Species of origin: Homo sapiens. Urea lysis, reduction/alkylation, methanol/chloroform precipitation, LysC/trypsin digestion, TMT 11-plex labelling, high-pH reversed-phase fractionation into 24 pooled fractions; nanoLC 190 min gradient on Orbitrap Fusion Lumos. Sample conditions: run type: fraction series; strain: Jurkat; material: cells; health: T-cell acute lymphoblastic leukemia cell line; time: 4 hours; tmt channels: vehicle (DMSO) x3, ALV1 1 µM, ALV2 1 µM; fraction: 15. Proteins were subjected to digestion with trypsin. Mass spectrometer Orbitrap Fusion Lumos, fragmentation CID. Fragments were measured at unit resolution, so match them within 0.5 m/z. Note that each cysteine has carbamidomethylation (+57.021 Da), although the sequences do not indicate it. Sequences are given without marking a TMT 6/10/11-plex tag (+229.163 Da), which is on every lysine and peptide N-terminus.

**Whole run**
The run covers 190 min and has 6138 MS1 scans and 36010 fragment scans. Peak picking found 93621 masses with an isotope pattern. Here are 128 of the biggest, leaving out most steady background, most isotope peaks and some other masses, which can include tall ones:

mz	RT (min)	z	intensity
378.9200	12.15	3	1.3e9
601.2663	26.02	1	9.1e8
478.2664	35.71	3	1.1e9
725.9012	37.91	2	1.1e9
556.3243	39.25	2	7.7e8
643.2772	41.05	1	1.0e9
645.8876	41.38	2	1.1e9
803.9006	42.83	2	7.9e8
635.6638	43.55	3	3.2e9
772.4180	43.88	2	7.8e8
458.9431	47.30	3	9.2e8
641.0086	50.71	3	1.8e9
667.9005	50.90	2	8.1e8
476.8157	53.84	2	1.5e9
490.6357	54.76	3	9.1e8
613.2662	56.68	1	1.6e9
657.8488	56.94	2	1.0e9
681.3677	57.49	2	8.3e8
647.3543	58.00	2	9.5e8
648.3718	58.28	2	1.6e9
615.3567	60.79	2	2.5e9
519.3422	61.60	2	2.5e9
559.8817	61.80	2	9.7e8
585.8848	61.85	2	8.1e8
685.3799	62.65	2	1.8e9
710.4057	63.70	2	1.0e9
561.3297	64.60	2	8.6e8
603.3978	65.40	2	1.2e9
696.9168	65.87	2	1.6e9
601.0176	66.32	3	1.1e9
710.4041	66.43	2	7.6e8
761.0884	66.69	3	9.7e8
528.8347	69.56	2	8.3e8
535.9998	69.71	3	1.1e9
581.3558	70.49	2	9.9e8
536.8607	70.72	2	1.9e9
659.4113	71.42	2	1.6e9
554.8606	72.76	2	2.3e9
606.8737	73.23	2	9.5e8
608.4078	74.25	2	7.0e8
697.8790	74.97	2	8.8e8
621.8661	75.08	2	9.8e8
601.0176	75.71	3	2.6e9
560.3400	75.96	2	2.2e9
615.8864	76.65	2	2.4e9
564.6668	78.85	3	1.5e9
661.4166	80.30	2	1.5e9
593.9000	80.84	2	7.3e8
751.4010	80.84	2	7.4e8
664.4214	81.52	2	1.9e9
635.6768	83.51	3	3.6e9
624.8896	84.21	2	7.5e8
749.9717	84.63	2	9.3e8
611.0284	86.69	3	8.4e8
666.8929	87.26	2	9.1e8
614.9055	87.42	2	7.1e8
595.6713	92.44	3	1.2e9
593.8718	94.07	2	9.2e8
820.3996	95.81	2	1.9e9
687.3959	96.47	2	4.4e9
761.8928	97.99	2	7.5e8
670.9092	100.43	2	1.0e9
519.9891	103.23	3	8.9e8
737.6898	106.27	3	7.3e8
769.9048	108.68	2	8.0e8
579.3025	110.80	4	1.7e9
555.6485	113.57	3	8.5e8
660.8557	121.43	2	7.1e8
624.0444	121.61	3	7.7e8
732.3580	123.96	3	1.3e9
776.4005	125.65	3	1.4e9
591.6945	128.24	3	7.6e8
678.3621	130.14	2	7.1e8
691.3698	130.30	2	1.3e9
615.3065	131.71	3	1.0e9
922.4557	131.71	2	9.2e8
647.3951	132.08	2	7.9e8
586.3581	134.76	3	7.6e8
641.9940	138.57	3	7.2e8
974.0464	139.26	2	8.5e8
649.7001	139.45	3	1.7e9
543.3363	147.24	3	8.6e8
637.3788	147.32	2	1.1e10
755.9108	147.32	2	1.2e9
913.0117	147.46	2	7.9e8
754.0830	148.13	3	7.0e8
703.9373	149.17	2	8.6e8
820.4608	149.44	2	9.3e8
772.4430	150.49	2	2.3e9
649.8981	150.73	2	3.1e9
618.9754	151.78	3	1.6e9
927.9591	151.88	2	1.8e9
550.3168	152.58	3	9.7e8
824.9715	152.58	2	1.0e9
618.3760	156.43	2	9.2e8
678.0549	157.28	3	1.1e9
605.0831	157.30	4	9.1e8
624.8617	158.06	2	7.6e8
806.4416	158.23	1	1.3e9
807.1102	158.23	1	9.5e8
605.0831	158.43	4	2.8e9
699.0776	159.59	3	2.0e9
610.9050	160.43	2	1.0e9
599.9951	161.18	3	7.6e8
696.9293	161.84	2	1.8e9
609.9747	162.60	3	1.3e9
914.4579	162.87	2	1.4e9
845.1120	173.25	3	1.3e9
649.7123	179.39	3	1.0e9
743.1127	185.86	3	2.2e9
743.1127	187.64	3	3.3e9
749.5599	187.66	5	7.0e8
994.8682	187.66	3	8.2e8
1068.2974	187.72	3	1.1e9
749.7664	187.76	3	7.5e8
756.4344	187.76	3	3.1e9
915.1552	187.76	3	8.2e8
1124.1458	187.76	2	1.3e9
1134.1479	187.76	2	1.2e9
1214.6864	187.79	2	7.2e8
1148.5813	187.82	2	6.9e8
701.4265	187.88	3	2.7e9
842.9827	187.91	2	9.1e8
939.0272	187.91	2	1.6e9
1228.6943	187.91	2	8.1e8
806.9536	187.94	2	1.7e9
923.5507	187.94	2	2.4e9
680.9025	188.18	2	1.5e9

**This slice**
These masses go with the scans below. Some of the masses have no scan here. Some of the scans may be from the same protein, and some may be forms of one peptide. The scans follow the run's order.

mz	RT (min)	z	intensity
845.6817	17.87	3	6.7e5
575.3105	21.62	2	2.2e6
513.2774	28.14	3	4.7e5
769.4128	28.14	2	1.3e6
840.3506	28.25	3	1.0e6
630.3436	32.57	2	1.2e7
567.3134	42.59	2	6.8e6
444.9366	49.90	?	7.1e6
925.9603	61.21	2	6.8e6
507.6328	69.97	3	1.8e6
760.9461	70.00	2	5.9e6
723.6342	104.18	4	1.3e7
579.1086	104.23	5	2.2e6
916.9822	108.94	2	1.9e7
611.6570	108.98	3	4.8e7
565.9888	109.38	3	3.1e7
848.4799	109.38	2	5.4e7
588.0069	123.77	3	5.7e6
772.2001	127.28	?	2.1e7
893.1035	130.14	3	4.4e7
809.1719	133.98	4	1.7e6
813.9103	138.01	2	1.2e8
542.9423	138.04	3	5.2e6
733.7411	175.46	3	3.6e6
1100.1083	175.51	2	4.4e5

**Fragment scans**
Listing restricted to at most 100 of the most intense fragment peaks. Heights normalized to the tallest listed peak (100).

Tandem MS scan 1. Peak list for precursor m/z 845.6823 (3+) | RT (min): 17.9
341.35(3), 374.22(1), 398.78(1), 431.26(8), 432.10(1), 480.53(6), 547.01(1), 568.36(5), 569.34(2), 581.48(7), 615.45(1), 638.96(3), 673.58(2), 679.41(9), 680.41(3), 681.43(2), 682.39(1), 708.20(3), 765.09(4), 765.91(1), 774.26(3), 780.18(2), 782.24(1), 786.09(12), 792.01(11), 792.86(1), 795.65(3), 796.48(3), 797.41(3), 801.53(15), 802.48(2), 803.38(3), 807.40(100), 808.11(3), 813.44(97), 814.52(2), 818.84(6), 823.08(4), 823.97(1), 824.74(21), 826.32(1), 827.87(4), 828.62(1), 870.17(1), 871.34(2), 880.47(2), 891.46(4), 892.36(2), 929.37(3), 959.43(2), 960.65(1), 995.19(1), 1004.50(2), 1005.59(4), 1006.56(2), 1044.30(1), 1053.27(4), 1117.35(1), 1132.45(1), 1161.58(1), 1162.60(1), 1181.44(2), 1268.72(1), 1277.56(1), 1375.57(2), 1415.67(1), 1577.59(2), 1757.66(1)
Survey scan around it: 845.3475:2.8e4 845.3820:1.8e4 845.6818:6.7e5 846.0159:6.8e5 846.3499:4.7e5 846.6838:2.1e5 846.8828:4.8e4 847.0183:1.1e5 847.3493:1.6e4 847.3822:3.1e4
Fragment assignments:
y4	431.26
y5 +H	568.36
y6^2 +L	341.35
y7 +D	796.48
y8^2 +Y	480.53
y14^2	823.08
b4	679.41
b6 +PD	891.46
b7 +N	1005.59
y12-H3PO4^2	673.58
y15-H2O^2	871.34
prec-H3PO4^3	813.44
y4 13C	432.10
y5 13C	569.34
b4 13C	680.41
b6 13C	892.36
b7 13C	1006.56
Candidate peptides: {"SSM(ox)QPDNSS(ph)DSDYDLHGAQR": "60%", "SSM(ox)QPDNS(ph)SDSDYDLHGAQR": "30%"}
The fragments leave the site open.
Protein: T-cell surface glycoprotein CD5 (CD5, P06127)

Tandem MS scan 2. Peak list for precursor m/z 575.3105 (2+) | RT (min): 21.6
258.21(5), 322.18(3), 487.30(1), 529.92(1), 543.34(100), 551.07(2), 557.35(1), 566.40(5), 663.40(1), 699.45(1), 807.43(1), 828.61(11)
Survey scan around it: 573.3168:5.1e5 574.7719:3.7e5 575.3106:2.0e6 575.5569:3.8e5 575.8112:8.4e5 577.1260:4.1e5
Fragment assignments:
y2 +M(ox)R	322.18
y5 +VLE	663.40
b2 +QE	487.30
b4 +VL	699.45
b5 +E	828.61
prec-H2O^2	566.40
Candidate peptides: {"QEVLEM(ox)R": "80%", "EQVLEM(ox)R": "5%"}
Another sequence also explains some of the peaks.
Protein: Transforming acidic coiled-coil-containing protein 1 (TACC1, O75410) (or a close relative), if the peptide is right

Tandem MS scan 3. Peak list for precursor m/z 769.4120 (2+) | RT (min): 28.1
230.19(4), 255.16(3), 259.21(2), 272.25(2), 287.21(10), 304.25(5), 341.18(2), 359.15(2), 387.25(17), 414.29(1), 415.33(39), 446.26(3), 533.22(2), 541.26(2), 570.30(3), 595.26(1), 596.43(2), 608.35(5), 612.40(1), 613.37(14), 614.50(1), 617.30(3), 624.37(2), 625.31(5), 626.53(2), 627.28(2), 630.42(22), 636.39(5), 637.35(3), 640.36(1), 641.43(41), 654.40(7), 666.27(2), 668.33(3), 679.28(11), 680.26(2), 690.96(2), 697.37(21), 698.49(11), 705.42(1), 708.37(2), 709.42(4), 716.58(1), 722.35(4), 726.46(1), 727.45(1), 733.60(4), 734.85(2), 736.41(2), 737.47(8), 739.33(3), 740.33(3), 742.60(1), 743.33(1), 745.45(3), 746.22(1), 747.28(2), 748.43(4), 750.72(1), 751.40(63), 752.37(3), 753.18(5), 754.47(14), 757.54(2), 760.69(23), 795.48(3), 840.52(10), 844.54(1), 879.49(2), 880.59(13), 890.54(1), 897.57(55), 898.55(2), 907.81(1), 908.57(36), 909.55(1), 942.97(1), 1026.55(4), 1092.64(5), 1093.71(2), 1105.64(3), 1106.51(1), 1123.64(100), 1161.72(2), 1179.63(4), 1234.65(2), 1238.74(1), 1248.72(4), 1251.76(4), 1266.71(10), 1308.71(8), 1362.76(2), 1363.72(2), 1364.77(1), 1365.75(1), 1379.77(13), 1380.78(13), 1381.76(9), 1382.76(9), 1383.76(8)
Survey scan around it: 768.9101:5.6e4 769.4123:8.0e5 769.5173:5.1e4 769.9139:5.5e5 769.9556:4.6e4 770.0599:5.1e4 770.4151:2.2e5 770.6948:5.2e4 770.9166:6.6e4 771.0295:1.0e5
Fragment assignments:
y3 +SPR	359.15
y4 +S	446.26
y5 +S	533.22
y6 +P	630.42
y8 +PL	840.52
y9 +G	897.57
y10 +E	1026.55
y11 +P	1123.64
y12 +Q	1251.76
b1 +G	287.21
b2 +Q	415.33
b4 +PE	641.43
b6 +GP	795.48
b7 +L	908.57
b9 +PS	1092.64
b10 +S	1179.63
b11 +S	1266.71
b12 +P	1363.72
y2-NH3	255.16
y11-H2O	1105.64
b4-NH3	624.37
b11-H2O	1248.72
a2	387.25
a4 or y6-NH3	613.37
a7 or y9-NH3	880.59
prec-H2O^2	760.69
y9 13C	898.55
b7 13C	909.55
b9 13C	1093.71
y11-H2O 13C	1106.51
b12 13C	1364.77
Candidate peptides: {"GQPEGPLPSSSPR": "99%"}
Protein: Tuberin (TSC2, P49815)

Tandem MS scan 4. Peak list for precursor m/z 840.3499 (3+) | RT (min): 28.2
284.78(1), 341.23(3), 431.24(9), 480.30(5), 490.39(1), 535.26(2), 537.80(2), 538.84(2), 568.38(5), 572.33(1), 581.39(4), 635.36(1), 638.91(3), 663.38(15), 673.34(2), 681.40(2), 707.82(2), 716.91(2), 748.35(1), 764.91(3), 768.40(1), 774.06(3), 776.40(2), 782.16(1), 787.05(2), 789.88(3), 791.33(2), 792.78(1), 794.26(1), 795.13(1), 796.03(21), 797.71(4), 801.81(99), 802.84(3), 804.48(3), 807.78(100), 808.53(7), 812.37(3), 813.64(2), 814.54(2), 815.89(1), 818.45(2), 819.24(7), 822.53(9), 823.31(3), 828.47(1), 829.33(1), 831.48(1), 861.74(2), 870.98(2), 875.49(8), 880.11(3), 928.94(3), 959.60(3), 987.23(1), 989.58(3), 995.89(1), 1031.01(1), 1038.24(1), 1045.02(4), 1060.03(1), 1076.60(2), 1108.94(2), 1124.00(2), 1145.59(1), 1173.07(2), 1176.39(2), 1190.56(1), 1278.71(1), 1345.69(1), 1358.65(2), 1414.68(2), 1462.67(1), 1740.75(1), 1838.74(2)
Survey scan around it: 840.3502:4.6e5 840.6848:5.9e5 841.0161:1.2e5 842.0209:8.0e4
Fragment assignments:
y4	431.24
y5 +H	568.38
y6 +L	681.40
y6^2	341.23
y8 +YD	959.60
y8^2	480.30
y10^2 +SD	581.39
y11^2 +D	638.91
y14^2 +NSS(ph)	822.53
y16^2 +PD	928.94
b3 +SSM	535.26
b4 +Q	663.38
b6 +PD	875.49
b7 +N	989.58
b10 +SS(ph)D	1358.65
b16^2	1045.02
b18^2 +GA	1108.94
b19^2 +Q	1173.07
y12-H3PO4	1345.69
y13-H3PO4^2	716.91
y14-H3PO4^2	774.06
y16-H3PO4^2	880.11
b12-H3PO4	1462.67
b13-H3PO4^2	813.64
b14-H3PO4	1740.75
prec-H3PO4^3	807.78
Candidate peptides: {"SSMQPDNSS(ph)DSDYDLHGAQR": "65%", "SSMQPDNSSDS(ph)DYDLHGAQR": "30%"}
The fragments leave the site open.
Protein: T-cell surface glycoprotein CD5 (CD5, P06127)

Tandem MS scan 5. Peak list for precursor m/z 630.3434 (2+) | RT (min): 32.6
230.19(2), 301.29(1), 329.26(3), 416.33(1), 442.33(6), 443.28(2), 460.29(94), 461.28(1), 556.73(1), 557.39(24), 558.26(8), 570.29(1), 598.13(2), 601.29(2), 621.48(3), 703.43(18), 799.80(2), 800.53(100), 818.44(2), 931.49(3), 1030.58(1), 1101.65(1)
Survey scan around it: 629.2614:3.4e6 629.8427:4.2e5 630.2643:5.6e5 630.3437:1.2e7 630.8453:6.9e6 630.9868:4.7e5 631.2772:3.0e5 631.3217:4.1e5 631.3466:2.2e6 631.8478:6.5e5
Fragment assignments:
y4	460.29
y7 +AGD	703.43
y9 +LD	931.49
b1 +V	329.26
b2 +L	442.33
b3 +D	557.39
b6 +AGD	800.53
a1	301.29
prec-H2O^2	621.48
y4 13C	461.28
Candidate peptides: {"VLDAGDPTSR": "90%"}
Protein: T-cell surface glycoprotein CD5 (CD5, P06127)

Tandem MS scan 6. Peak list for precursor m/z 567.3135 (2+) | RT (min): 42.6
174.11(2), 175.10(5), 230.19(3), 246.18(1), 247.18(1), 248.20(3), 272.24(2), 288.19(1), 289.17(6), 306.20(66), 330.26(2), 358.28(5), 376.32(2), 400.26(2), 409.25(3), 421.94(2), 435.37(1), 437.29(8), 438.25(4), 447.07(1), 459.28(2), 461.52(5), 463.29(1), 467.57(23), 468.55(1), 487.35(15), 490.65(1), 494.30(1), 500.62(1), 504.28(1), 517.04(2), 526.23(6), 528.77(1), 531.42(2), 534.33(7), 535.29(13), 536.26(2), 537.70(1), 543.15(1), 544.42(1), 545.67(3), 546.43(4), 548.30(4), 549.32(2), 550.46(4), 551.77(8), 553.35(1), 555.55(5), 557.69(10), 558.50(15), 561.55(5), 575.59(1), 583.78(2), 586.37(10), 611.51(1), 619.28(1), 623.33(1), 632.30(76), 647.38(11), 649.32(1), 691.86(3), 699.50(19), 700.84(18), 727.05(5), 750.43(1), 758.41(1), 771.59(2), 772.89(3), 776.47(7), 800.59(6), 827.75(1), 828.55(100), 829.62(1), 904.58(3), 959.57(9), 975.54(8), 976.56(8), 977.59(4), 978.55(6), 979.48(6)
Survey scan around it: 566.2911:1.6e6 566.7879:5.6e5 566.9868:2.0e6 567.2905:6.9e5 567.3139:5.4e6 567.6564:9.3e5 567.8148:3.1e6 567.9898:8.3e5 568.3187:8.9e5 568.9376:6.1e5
Fragment assignments:
y1 +R	175.10
y2 +M	306.20
y4 +LE	548.30
y5 +V	647.38
y6 +E	776.47
b1 +Q	358.28
b2 +E	487.35
b3 +V	586.37
b4 +L	699.50
b5 +E	828.55
b6 +M	959.57
y2-NH3	289.17
y4-NH3	531.42
a1	330.26
a2	459.28
b5 13C	829.62
Candidate peptides: {"QEVLEMR": "98%"}
Protein: Transforming acidic coiled-coil-containing protein 1 (TACC1, O75410) (or a close relative)

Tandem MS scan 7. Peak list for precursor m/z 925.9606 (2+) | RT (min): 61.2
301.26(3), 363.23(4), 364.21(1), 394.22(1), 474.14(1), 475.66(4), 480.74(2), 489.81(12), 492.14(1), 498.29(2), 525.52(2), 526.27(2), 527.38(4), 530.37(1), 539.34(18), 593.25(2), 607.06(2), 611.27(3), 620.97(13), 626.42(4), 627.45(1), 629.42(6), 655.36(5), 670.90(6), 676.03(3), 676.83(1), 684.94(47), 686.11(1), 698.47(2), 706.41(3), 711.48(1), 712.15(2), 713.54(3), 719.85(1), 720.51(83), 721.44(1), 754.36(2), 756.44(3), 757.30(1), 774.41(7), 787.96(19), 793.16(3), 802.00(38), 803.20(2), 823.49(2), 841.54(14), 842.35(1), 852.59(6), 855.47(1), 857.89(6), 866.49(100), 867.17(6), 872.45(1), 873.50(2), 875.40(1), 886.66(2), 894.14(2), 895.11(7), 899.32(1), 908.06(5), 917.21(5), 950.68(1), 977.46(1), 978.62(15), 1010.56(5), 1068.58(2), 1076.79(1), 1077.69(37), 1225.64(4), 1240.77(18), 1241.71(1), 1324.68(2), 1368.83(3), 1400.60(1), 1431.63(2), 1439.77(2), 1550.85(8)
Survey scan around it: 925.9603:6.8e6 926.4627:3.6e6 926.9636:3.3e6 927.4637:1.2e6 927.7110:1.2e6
Fragment assignments:
y5	611.27
y6 +Y	774.41
y8 +HV	1010.56
y10 +SQ	1225.64
y13 +PEV	1550.85
b1 +A	301.26
b3 +PE	527.38
b4 +V	626.42
b5 +S	713.54
b6 +Q	841.54
b7 +H	978.62
b7^2	489.81
b8 +V	1077.69
b8^2	539.34
b9 +Y	1240.77
b9^2	620.97
b10 +Q	1368.83
b10^2	684.94
b11 +A	1439.77
b11^2	720.51
b12^2 +Y	802.00
b13^2 +E	866.49
y5-H2O	593.25
y6-H2O	756.44
prec-H2O^2	917.21
b4 13C	627.45
y6-H2O 13C	757.30
b6 13C	842.35
b9 13C	1241.71
Candidate peptides: {"APEVSQHVYQAYET": "99%"}
Protein: AP-1 complex subunit beta-1 (AP1B1, Q10567)

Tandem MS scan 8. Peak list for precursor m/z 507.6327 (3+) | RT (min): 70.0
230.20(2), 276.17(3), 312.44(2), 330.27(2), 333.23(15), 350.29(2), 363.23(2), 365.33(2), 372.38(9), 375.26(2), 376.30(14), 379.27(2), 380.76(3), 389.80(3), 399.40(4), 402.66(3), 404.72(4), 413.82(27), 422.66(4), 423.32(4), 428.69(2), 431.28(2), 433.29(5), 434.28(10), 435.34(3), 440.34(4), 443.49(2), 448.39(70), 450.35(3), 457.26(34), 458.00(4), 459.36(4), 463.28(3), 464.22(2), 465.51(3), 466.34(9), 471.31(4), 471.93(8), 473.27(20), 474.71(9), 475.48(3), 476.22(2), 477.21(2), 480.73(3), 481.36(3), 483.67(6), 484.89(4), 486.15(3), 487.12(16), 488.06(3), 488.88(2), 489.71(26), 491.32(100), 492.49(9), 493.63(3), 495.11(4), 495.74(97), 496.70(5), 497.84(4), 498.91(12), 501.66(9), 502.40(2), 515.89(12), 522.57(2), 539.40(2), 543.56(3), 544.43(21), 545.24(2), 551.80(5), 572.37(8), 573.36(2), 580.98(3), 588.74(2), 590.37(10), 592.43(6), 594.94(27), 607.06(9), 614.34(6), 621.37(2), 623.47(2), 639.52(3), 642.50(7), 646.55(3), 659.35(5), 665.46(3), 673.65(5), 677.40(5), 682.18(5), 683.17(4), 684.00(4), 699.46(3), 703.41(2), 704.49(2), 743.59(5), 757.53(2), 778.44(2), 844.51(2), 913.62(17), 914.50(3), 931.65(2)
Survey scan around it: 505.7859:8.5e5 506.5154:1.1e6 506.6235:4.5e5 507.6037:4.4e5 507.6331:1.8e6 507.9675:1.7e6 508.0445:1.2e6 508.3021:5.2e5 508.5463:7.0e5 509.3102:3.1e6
Fragment assignments:
y2 +TR	276.17
y3 +G	333.23
y4 +T	434.28
y5 +G	491.32
y6 +V	590.37
y7 +S	677.40
y8 +T	778.44
y10^2 +VT	489.71
b4	642.50
b5 +T	743.59
b5^2	372.38
b7^2 +TS	466.34
b8^2 +V	515.89
b9^2 +G	544.43
b10^2 +T	594.94
y5-H2O	473.27
y6-H2O	572.37
b6-H2O^2	413.82
b7-H2O	913.62
b7-H2O^2	457.26
prec-H2O^3	501.66
y4 13C	435.34
y5 13C	492.49
y6-H2O 13C	573.36
b7-H2O 13C	914.50
Candidate peptides: {"LVTVTTSVGTGTR": "99%"}
Protein: Tuberin (TSC2, P49815)

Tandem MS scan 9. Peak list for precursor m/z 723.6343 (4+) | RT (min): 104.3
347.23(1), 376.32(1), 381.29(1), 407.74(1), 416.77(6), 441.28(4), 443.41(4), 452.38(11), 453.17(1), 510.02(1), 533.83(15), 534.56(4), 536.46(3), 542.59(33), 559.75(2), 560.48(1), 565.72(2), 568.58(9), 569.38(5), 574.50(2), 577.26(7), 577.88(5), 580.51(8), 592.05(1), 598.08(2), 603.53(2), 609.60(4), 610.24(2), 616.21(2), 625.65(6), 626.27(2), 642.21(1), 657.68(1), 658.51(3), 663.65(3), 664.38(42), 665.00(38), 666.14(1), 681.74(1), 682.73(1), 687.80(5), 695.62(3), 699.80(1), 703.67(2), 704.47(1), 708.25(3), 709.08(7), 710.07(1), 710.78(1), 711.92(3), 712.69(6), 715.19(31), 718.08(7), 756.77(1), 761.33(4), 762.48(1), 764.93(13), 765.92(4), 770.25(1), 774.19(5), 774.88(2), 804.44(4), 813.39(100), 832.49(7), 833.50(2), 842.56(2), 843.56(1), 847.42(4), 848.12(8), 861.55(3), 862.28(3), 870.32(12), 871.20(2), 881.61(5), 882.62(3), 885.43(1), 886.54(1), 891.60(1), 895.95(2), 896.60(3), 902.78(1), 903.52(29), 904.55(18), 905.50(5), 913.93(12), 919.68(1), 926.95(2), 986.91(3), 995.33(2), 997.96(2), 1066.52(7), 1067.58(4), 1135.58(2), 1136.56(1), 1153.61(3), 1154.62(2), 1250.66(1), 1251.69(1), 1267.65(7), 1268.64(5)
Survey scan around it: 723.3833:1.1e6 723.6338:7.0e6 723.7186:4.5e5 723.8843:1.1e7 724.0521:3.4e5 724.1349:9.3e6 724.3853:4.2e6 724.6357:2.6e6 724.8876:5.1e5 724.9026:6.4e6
Fragment assignments:
y6	881.61
y12^2	764.93
y13^2 +P	813.39
y13^3	542.59
y14^2 +N	870.32
y14^3	580.51
y15^2 +S	913.93
b4	761.33
b5 +A	832.49
b6 +A	903.52
b6^2	452.38
b7 +Y	1066.52
b7^2	533.83
b8 +S	1153.61
b9 +N	1267.65
b4 13C	762.48
b5 13C	833.50
y6 13C	882.62
b6 13C	904.55
b7 13C	1067.58
b8 13C	1154.62
b9 13C	1268.64
Candidate peptides: {"ICEEAAYSNPSLPLVHPPSHSK": "99%"}
Protein: Tuberin (TSC2, P49815)

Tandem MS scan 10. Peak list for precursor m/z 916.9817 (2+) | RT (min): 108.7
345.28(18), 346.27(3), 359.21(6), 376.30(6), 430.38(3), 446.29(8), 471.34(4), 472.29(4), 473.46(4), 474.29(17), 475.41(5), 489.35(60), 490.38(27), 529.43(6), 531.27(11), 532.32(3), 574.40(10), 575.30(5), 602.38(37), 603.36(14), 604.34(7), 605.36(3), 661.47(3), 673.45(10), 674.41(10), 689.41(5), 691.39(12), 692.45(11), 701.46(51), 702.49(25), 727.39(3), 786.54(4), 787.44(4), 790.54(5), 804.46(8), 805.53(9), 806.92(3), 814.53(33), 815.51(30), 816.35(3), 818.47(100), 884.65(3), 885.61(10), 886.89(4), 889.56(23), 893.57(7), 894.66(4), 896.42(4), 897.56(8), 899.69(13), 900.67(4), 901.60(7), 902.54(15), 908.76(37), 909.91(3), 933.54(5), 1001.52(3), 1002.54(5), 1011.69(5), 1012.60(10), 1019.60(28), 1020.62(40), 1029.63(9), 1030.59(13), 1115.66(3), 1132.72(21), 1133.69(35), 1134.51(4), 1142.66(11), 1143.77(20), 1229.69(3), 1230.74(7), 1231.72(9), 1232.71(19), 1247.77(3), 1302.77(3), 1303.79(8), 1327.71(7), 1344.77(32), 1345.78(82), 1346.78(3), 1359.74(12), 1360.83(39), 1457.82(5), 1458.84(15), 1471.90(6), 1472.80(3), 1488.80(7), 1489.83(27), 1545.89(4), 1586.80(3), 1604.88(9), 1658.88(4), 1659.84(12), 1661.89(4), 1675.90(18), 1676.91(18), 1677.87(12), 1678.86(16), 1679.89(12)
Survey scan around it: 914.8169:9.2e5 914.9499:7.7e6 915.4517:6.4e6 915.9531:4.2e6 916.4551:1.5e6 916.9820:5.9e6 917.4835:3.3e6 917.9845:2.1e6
Fragment assignments:
y3 +SNR	376.30
y4 +I	489.35
y5 +D	604.34
y6 +S	691.39
y7 +I	804.46
y9 +SQ	1019.60
y10 +I	1132.72
y11 +V	1231.72
y12 +A	1302.77
y13 +G	1359.74
y14 +E	1488.80
b1 +D	345.28
b2 +E	474.29
b3 +G	531.27
b4 +A	602.38
b5 +V	701.46
b6 +I	814.53
b7 +S	901.60
b8 +Q	1029.63
b9 +I	1142.66
b10 +S	1229.69
b11 +D	1344.77
b12 +I	1457.82
b14 +SN	1658.88
y3-NH3	359.21
y4-H2O	471.34
y4-NH3	472.29
y9-NH3	1002.54
y10-NH3	1115.66
y14-NH3	1471.90
b8-H2O	1011.69
b8-NH3	1012.60
b11-NH3	1327.71
a2	446.29
a4	574.40
a5 or y6-H2O	673.45
b2 13C	475.41
y4 13C	490.38
b3 13C	532.32
b4 13C	603.36
y5 13C	605.36
b5 13C	702.49
y14-NH3 13C	1472.80
Candidate peptides: {"DEGAVISQISDISNR": "99%"}
Protein: Transforming acidic coiled-coil-containing protein 1 (TACC1, O75410)

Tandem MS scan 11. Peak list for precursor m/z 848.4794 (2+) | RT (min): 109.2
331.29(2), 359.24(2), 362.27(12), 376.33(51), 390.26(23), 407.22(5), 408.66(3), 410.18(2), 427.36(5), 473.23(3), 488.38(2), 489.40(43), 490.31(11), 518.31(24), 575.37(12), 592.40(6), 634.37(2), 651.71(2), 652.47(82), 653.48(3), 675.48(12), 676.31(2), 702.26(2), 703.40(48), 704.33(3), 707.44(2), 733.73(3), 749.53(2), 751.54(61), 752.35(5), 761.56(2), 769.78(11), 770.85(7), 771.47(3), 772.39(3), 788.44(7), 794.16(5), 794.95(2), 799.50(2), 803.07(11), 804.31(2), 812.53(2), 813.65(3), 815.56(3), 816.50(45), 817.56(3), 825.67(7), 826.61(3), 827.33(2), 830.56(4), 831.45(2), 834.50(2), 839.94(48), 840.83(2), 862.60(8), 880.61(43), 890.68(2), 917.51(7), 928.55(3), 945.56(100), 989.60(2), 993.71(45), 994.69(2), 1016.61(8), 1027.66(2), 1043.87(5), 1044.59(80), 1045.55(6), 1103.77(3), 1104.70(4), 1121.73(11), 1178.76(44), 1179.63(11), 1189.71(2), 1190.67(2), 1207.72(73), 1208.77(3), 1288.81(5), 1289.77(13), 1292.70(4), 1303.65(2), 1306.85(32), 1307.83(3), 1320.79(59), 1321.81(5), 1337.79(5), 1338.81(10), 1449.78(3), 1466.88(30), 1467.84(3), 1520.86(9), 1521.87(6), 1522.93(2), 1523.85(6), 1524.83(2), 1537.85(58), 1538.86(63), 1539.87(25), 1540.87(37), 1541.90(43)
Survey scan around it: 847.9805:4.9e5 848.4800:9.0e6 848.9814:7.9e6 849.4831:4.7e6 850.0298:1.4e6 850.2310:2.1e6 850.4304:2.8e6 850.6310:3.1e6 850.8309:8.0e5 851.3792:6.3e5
Fragment assignments:
y1 +K	376.33
y2 +L	489.40
y3 +Y	652.47
y4 +V	751.54
y5 +E	880.61
y6 +L	993.71
y7 +Q	1121.73
y8 +G	1178.76
y9 +Q	1306.85
b1 +C	390.26
b2 +Q	518.31
b3 +G	575.37
b4 +Q	703.40
b5 +L	816.50
b6 +E	945.56
b7 +V	1044.59
b8 +Y	1207.72
b9 +L	1320.79
y5-H2O	862.60
y7-H2O	1103.77
y7-NH3	1104.70
y9-H2O	1288.81
y9-NH3	1289.77
b5-NH3	799.50
b6-NH3	928.55
b8-NH3	1190.67
b9-NH3	1303.65
a1	362.27
a4	675.48
a5	788.44
a6	917.51
a7	1016.61
a9	1292.70
prec-H2O^2	839.94
y3 13C	653.48
b4 13C	704.33
y4 13C	752.35
b5 13C	817.56
y6 13C	994.69
b7 13C	1045.55
y8 13C	1179.63
b8 13C	1208.77
y9 13C	1307.83
b9 13C	1321.81
Candidate peptides: {"CQGQLEVYLK": "99%"}
Protein: T-cell surface glycoprotein CD5 (CD5, P06127)

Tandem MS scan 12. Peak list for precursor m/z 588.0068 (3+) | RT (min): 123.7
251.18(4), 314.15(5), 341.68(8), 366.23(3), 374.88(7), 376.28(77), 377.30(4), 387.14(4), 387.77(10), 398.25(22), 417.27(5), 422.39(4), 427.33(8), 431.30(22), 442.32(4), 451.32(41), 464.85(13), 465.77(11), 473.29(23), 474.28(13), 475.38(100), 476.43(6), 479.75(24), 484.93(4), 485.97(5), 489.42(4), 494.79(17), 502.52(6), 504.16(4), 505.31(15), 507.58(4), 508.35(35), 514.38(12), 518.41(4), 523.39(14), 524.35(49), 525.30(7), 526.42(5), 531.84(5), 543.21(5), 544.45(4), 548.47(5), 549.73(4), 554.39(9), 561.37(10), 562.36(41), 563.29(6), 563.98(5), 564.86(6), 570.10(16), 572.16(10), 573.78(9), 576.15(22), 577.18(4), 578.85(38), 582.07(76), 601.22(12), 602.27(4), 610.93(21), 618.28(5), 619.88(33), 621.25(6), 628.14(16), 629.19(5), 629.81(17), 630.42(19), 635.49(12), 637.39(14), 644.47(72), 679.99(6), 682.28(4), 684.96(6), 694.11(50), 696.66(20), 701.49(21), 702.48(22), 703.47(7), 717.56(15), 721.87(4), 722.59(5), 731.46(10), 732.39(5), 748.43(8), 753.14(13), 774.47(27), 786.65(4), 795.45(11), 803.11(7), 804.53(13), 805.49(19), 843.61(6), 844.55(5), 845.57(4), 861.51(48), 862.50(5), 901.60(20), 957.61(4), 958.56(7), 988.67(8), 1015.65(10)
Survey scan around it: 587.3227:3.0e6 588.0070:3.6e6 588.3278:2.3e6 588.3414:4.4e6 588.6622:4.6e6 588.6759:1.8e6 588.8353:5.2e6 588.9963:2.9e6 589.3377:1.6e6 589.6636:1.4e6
Fragment assignments: none made
Candidate peptides: no confident match

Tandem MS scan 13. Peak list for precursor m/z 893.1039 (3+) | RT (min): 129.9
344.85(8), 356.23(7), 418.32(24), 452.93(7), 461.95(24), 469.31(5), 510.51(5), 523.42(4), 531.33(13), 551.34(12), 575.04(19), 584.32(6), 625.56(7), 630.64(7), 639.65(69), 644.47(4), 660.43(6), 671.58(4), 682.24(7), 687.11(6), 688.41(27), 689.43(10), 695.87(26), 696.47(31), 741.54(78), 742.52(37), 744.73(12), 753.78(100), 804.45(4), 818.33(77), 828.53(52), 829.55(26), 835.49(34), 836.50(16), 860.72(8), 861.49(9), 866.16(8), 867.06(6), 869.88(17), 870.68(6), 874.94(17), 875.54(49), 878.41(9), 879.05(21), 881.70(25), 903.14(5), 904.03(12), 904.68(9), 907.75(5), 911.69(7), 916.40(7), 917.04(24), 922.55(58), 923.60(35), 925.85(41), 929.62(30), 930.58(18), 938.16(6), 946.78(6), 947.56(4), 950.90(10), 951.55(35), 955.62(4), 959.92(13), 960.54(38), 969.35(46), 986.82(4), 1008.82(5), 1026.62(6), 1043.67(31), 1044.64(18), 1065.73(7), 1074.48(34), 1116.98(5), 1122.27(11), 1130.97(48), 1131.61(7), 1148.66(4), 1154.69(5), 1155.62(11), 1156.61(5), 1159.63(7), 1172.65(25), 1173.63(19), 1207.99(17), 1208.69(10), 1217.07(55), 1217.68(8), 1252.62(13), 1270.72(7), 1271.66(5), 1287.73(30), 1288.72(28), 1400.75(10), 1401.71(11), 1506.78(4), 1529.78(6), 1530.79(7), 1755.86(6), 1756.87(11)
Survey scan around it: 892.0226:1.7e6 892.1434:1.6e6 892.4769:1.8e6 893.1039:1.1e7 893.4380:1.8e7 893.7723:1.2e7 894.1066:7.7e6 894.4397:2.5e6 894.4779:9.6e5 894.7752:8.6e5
Fragment assignments:
y4	418.32
y5 +L	531.33
y7 +PL	741.54
y8 +S	828.53
y9 +T	929.62
y10 +N	1043.67
y11 +E	1172.65
y12 +D	1287.73
y13 +L	1400.75
y14 +E	1529.78
y16 +PE	1755.86
y16^2	878.41
b3 +ASY	551.34
b4 +H	688.41
b4^2	344.85
b5 +F	835.49
b6 +S	922.55
b6^2	461.95
b7^2 +P	510.51
b8 +E	1148.66
b8^2	575.04
b9^2 +E	639.65
b10^2 +L	695.87
b11^2 +D	753.78
b12^2 +E	818.33
b13^2 +N	874.94
b14^2 +T	925.85
b15^2 +S	969.35
b17^2 +PL	1074.48
b18^2 +L	1130.97
b20^2 +GD	1217.07
y10-NH3	1026.62
y11-H2O	1154.69
y11-NH3	1155.62
y12-NH3	1270.72
b11-H2O^2	744.73
b13-H2O^2	866.16
a3	523.42
a4	660.43
b4 13C	689.43
y7 13C	742.52
y8 13C	829.55
b5 13C	836.50
b6 13C	923.60
y9 13C	930.58
y10 13C	1044.64
y11-NH3 13C	1156.61
y11 13C	1173.63
y12-NH3 13C	1271.66
y12 13C	1288.72
Candidate peptides: {"ASYHFSPEELDENTSPLLGDAR": "99%"}
Protein: Transforming acidic coiled-coil-containing protein 1 (TACC1, O75410)

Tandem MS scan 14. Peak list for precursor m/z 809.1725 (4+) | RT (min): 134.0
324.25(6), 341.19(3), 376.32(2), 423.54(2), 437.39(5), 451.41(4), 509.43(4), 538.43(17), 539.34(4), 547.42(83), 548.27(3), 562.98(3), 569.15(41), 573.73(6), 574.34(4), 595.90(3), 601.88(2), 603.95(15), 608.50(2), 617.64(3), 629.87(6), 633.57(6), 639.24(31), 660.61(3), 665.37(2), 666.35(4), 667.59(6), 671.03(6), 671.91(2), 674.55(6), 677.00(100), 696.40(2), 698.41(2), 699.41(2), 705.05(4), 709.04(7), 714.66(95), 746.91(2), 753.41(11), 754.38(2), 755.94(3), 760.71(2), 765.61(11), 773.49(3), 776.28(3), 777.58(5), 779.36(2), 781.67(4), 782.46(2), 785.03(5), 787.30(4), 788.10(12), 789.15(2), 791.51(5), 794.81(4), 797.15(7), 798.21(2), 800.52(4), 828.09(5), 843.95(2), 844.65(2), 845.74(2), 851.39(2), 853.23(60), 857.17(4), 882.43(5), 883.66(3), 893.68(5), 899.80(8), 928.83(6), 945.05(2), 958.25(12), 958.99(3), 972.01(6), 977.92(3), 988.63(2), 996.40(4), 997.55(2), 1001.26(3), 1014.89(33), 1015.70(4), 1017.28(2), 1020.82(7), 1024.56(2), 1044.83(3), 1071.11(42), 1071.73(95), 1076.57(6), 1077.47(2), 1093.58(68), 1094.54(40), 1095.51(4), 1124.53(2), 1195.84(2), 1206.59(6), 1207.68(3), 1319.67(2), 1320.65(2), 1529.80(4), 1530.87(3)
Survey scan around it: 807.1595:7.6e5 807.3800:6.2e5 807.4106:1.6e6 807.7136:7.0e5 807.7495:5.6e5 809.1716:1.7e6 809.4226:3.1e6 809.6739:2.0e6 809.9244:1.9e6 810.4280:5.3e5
Fragment assignments:
y3 +FER	451.41
y4 +S	538.43
y5 +Q	666.35
y6 +S	753.41
y7 +E	882.43
y8 +N	996.40
y9 +P	1093.58
y9^2	547.42
y10 +L	1206.59
y10^2	603.95
y11 +L	1319.67
y13 +PI	1529.80
y13^2	765.61
y15^2 +NK	1001.26
y16^2 +S	1044.83
b4	698.41
b11^2	853.23
b13^2 +PI	958.25
b13^3	639.24
b14^2 +L	1014.89
b14^3	677.00
b15^2 +L	1071.11
b15^3	714.66
b20^3	899.80
y4 13C	539.34
y6 13C	754.38
y8 13C	997.55
y9 13C	1094.54
y10 13C	1207.68
y13 13C	1530.87
Candidate peptides: {"HSPFFGDESNKPILLPNESQSFER": "99%"}
Protein: Tuberin (TSC2, P49815)

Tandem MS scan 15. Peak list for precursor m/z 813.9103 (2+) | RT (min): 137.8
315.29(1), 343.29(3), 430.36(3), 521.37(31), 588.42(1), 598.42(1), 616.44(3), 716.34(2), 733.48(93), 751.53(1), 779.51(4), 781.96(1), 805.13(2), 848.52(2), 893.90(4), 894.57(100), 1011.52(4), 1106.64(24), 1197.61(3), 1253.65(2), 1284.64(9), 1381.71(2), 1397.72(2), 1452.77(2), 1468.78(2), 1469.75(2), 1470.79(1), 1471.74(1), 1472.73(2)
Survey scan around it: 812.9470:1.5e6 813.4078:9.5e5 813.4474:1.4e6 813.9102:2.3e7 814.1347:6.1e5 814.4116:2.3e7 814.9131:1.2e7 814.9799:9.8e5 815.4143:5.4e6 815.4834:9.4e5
Fragment assignments:
y4	521.37
y6 +PD	733.48
y8 +YD	1011.52
y9 +W	1197.61
y10 +S	1284.64
b1 +L	343.29
b2 +S	430.36
b3 +W	616.44
b4 +Y	779.51
b5 +D	894.57
b7 +PD	1106.64
b8 +F	1253.65
b9 +Q	1381.71
b10 +A	1452.77
b3-H2O	598.42
a1	315.29
a3	588.42
prec-H2O^2	805.13
Candidate peptides: {"LSWYDPDFQAR": "99%"}
Protein: T-cell surface glycoprotein CD5 (CD5, P06127)

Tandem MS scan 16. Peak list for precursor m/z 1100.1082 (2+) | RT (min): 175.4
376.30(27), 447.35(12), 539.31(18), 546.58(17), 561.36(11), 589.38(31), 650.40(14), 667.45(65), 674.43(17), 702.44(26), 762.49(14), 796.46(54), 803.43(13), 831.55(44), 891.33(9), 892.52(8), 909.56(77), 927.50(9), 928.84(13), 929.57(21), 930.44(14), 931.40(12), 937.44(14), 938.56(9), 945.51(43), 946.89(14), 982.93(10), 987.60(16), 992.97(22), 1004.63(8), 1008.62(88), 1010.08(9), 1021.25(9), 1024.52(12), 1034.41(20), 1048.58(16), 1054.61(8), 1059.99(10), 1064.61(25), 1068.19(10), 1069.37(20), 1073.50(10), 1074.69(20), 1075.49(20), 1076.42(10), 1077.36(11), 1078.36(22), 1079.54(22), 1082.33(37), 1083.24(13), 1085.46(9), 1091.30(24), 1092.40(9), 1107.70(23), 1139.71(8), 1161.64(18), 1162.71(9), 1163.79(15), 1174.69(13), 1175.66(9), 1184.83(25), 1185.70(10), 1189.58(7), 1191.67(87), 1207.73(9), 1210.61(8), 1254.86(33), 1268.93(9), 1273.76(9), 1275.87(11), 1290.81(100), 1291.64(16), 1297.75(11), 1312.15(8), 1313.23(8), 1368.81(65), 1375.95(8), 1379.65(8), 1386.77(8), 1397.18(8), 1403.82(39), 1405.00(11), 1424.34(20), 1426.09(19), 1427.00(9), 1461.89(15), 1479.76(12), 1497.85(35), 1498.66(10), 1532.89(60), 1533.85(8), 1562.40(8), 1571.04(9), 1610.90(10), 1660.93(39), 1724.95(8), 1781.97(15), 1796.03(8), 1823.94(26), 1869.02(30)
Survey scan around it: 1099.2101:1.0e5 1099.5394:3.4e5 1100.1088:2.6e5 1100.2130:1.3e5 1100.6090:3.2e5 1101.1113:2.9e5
Fragment assignments:
y1 +K	376.30
y2 +Y	539.31
y3 +Q	667.45
y4 +E	796.46
y5 +L	909.56
y6 +V	1008.62
y7 +V	1107.70
y8 +F	1254.86
y9 +N	1368.81
y10 +E	1497.85
y11 +L	1610.90
y12 +N	1724.95
y13 +G	1781.97
y14 +S	1869.02
b4	589.38
b5 +L	702.44
b6 +E	831.55
b7 +N	945.51
b9 +FV	1191.67
b10 +V	1290.81
b11 +L	1403.82
b12 +E	1532.89
b13 +Q	1660.93
b14 +Y	1823.94
y3-NH3	650.40
b7-H2O	927.50
b9-NH3	1174.69
b10-NH3	1273.76
b11-NH3	1386.77
a3	447.35
a4	561.36
a5	674.43
a6	803.43
a8	1064.61
a11	1375.95
a14	1796.03
prec-H2O^2	1091.30
b9-NH3 13C	1175.66
b10 13C	1291.64
b11 13C	1405.00
y10 13C	1498.66
b12 13C	1533.85
Candidate peptides: {"TSGNLENFVVLEQYK": "99%"}
Protein: Lysine-specific demethylase 6A (KDM6A, O15550)

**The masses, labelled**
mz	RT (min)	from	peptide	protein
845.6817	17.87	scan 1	SSM(ox)QPDNSS(ph)DSDYDLHGAQR (site uncertain)	CD5
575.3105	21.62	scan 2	QEVLEM(ox)R (uncertain)	TACC1 (or a close relative), if the peptide is right
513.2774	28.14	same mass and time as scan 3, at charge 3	GQPEGPLPSSSPR	TSC2
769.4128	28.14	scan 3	GQPEGPLPSSSPR	TSC2
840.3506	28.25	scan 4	SSMQPDNSS(ph)DSDYDLHGAQR (site uncertain)	CD5
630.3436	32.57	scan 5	VLDAGDPTSR	CD5
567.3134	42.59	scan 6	QEVLEMR	TACC1 (or a close relative)
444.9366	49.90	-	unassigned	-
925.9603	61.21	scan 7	APEVSQHVYQAYET	AP1B1
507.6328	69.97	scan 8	LVTVTTSVGTGTR	TSC2
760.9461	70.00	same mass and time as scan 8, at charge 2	LVTVTTSVGTGTR	TSC2
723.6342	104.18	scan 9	ICEEAAYSNPSLPLVHPPSHSK	TSC2
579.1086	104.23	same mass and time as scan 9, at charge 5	ICEEAAYSNPSLPLVHPPSHSK	TSC2
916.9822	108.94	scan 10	DEGAVISQISDISNR	TACC1
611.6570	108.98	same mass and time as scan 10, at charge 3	DEGAVISQISDISNR	TACC1
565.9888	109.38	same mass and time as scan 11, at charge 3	CQGQLEVYLK	CD5
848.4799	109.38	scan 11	CQGQLEVYLK	CD5
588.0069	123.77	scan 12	unassigned	-
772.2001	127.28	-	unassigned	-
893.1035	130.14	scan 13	ASYHFSPEELDENTSPLLGDAR	TACC1
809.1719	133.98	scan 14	HSPFFGDESNKPILLPNESQSFER	TSC2
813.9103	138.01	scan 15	LSWYDPDFQAR	CD5
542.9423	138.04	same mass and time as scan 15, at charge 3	LSWYDPDFQAR	CD5
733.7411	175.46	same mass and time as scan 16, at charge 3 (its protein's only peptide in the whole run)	TSGNLENFVVLEQYK	KDM6A (rests on one peptide)
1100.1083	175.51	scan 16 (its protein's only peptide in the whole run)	TSGNLENFVVLEQYK	KDM6A (rests on one peptide)

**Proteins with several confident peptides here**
- Scans 1, 4, 5, 11 and 15: 4 peptides of T-cell surface glycoprotein CD5 (CD5, P06127). These scans cover residues 26-36, 44-53, 329-338 and 475-494 of its 495 residues.
- Scans 3, 8, 9 and 14: 4 peptides of Tuberin (TSC2, P49815). These scans cover residues 1066-1078, 1439-1451, 1506-1529 and 1754-1775 of its 1807 residues.
- Scans 6, 10 and 13: 3 peptides of Transforming acidic coiled-coil-containing protein 1 (TACC1, O75410). These scans cover residues 262-283, 485-499 and 633-639 of its 805 residues. 1 of the peptides could also come from a close relative. Scan 2 may belong here too.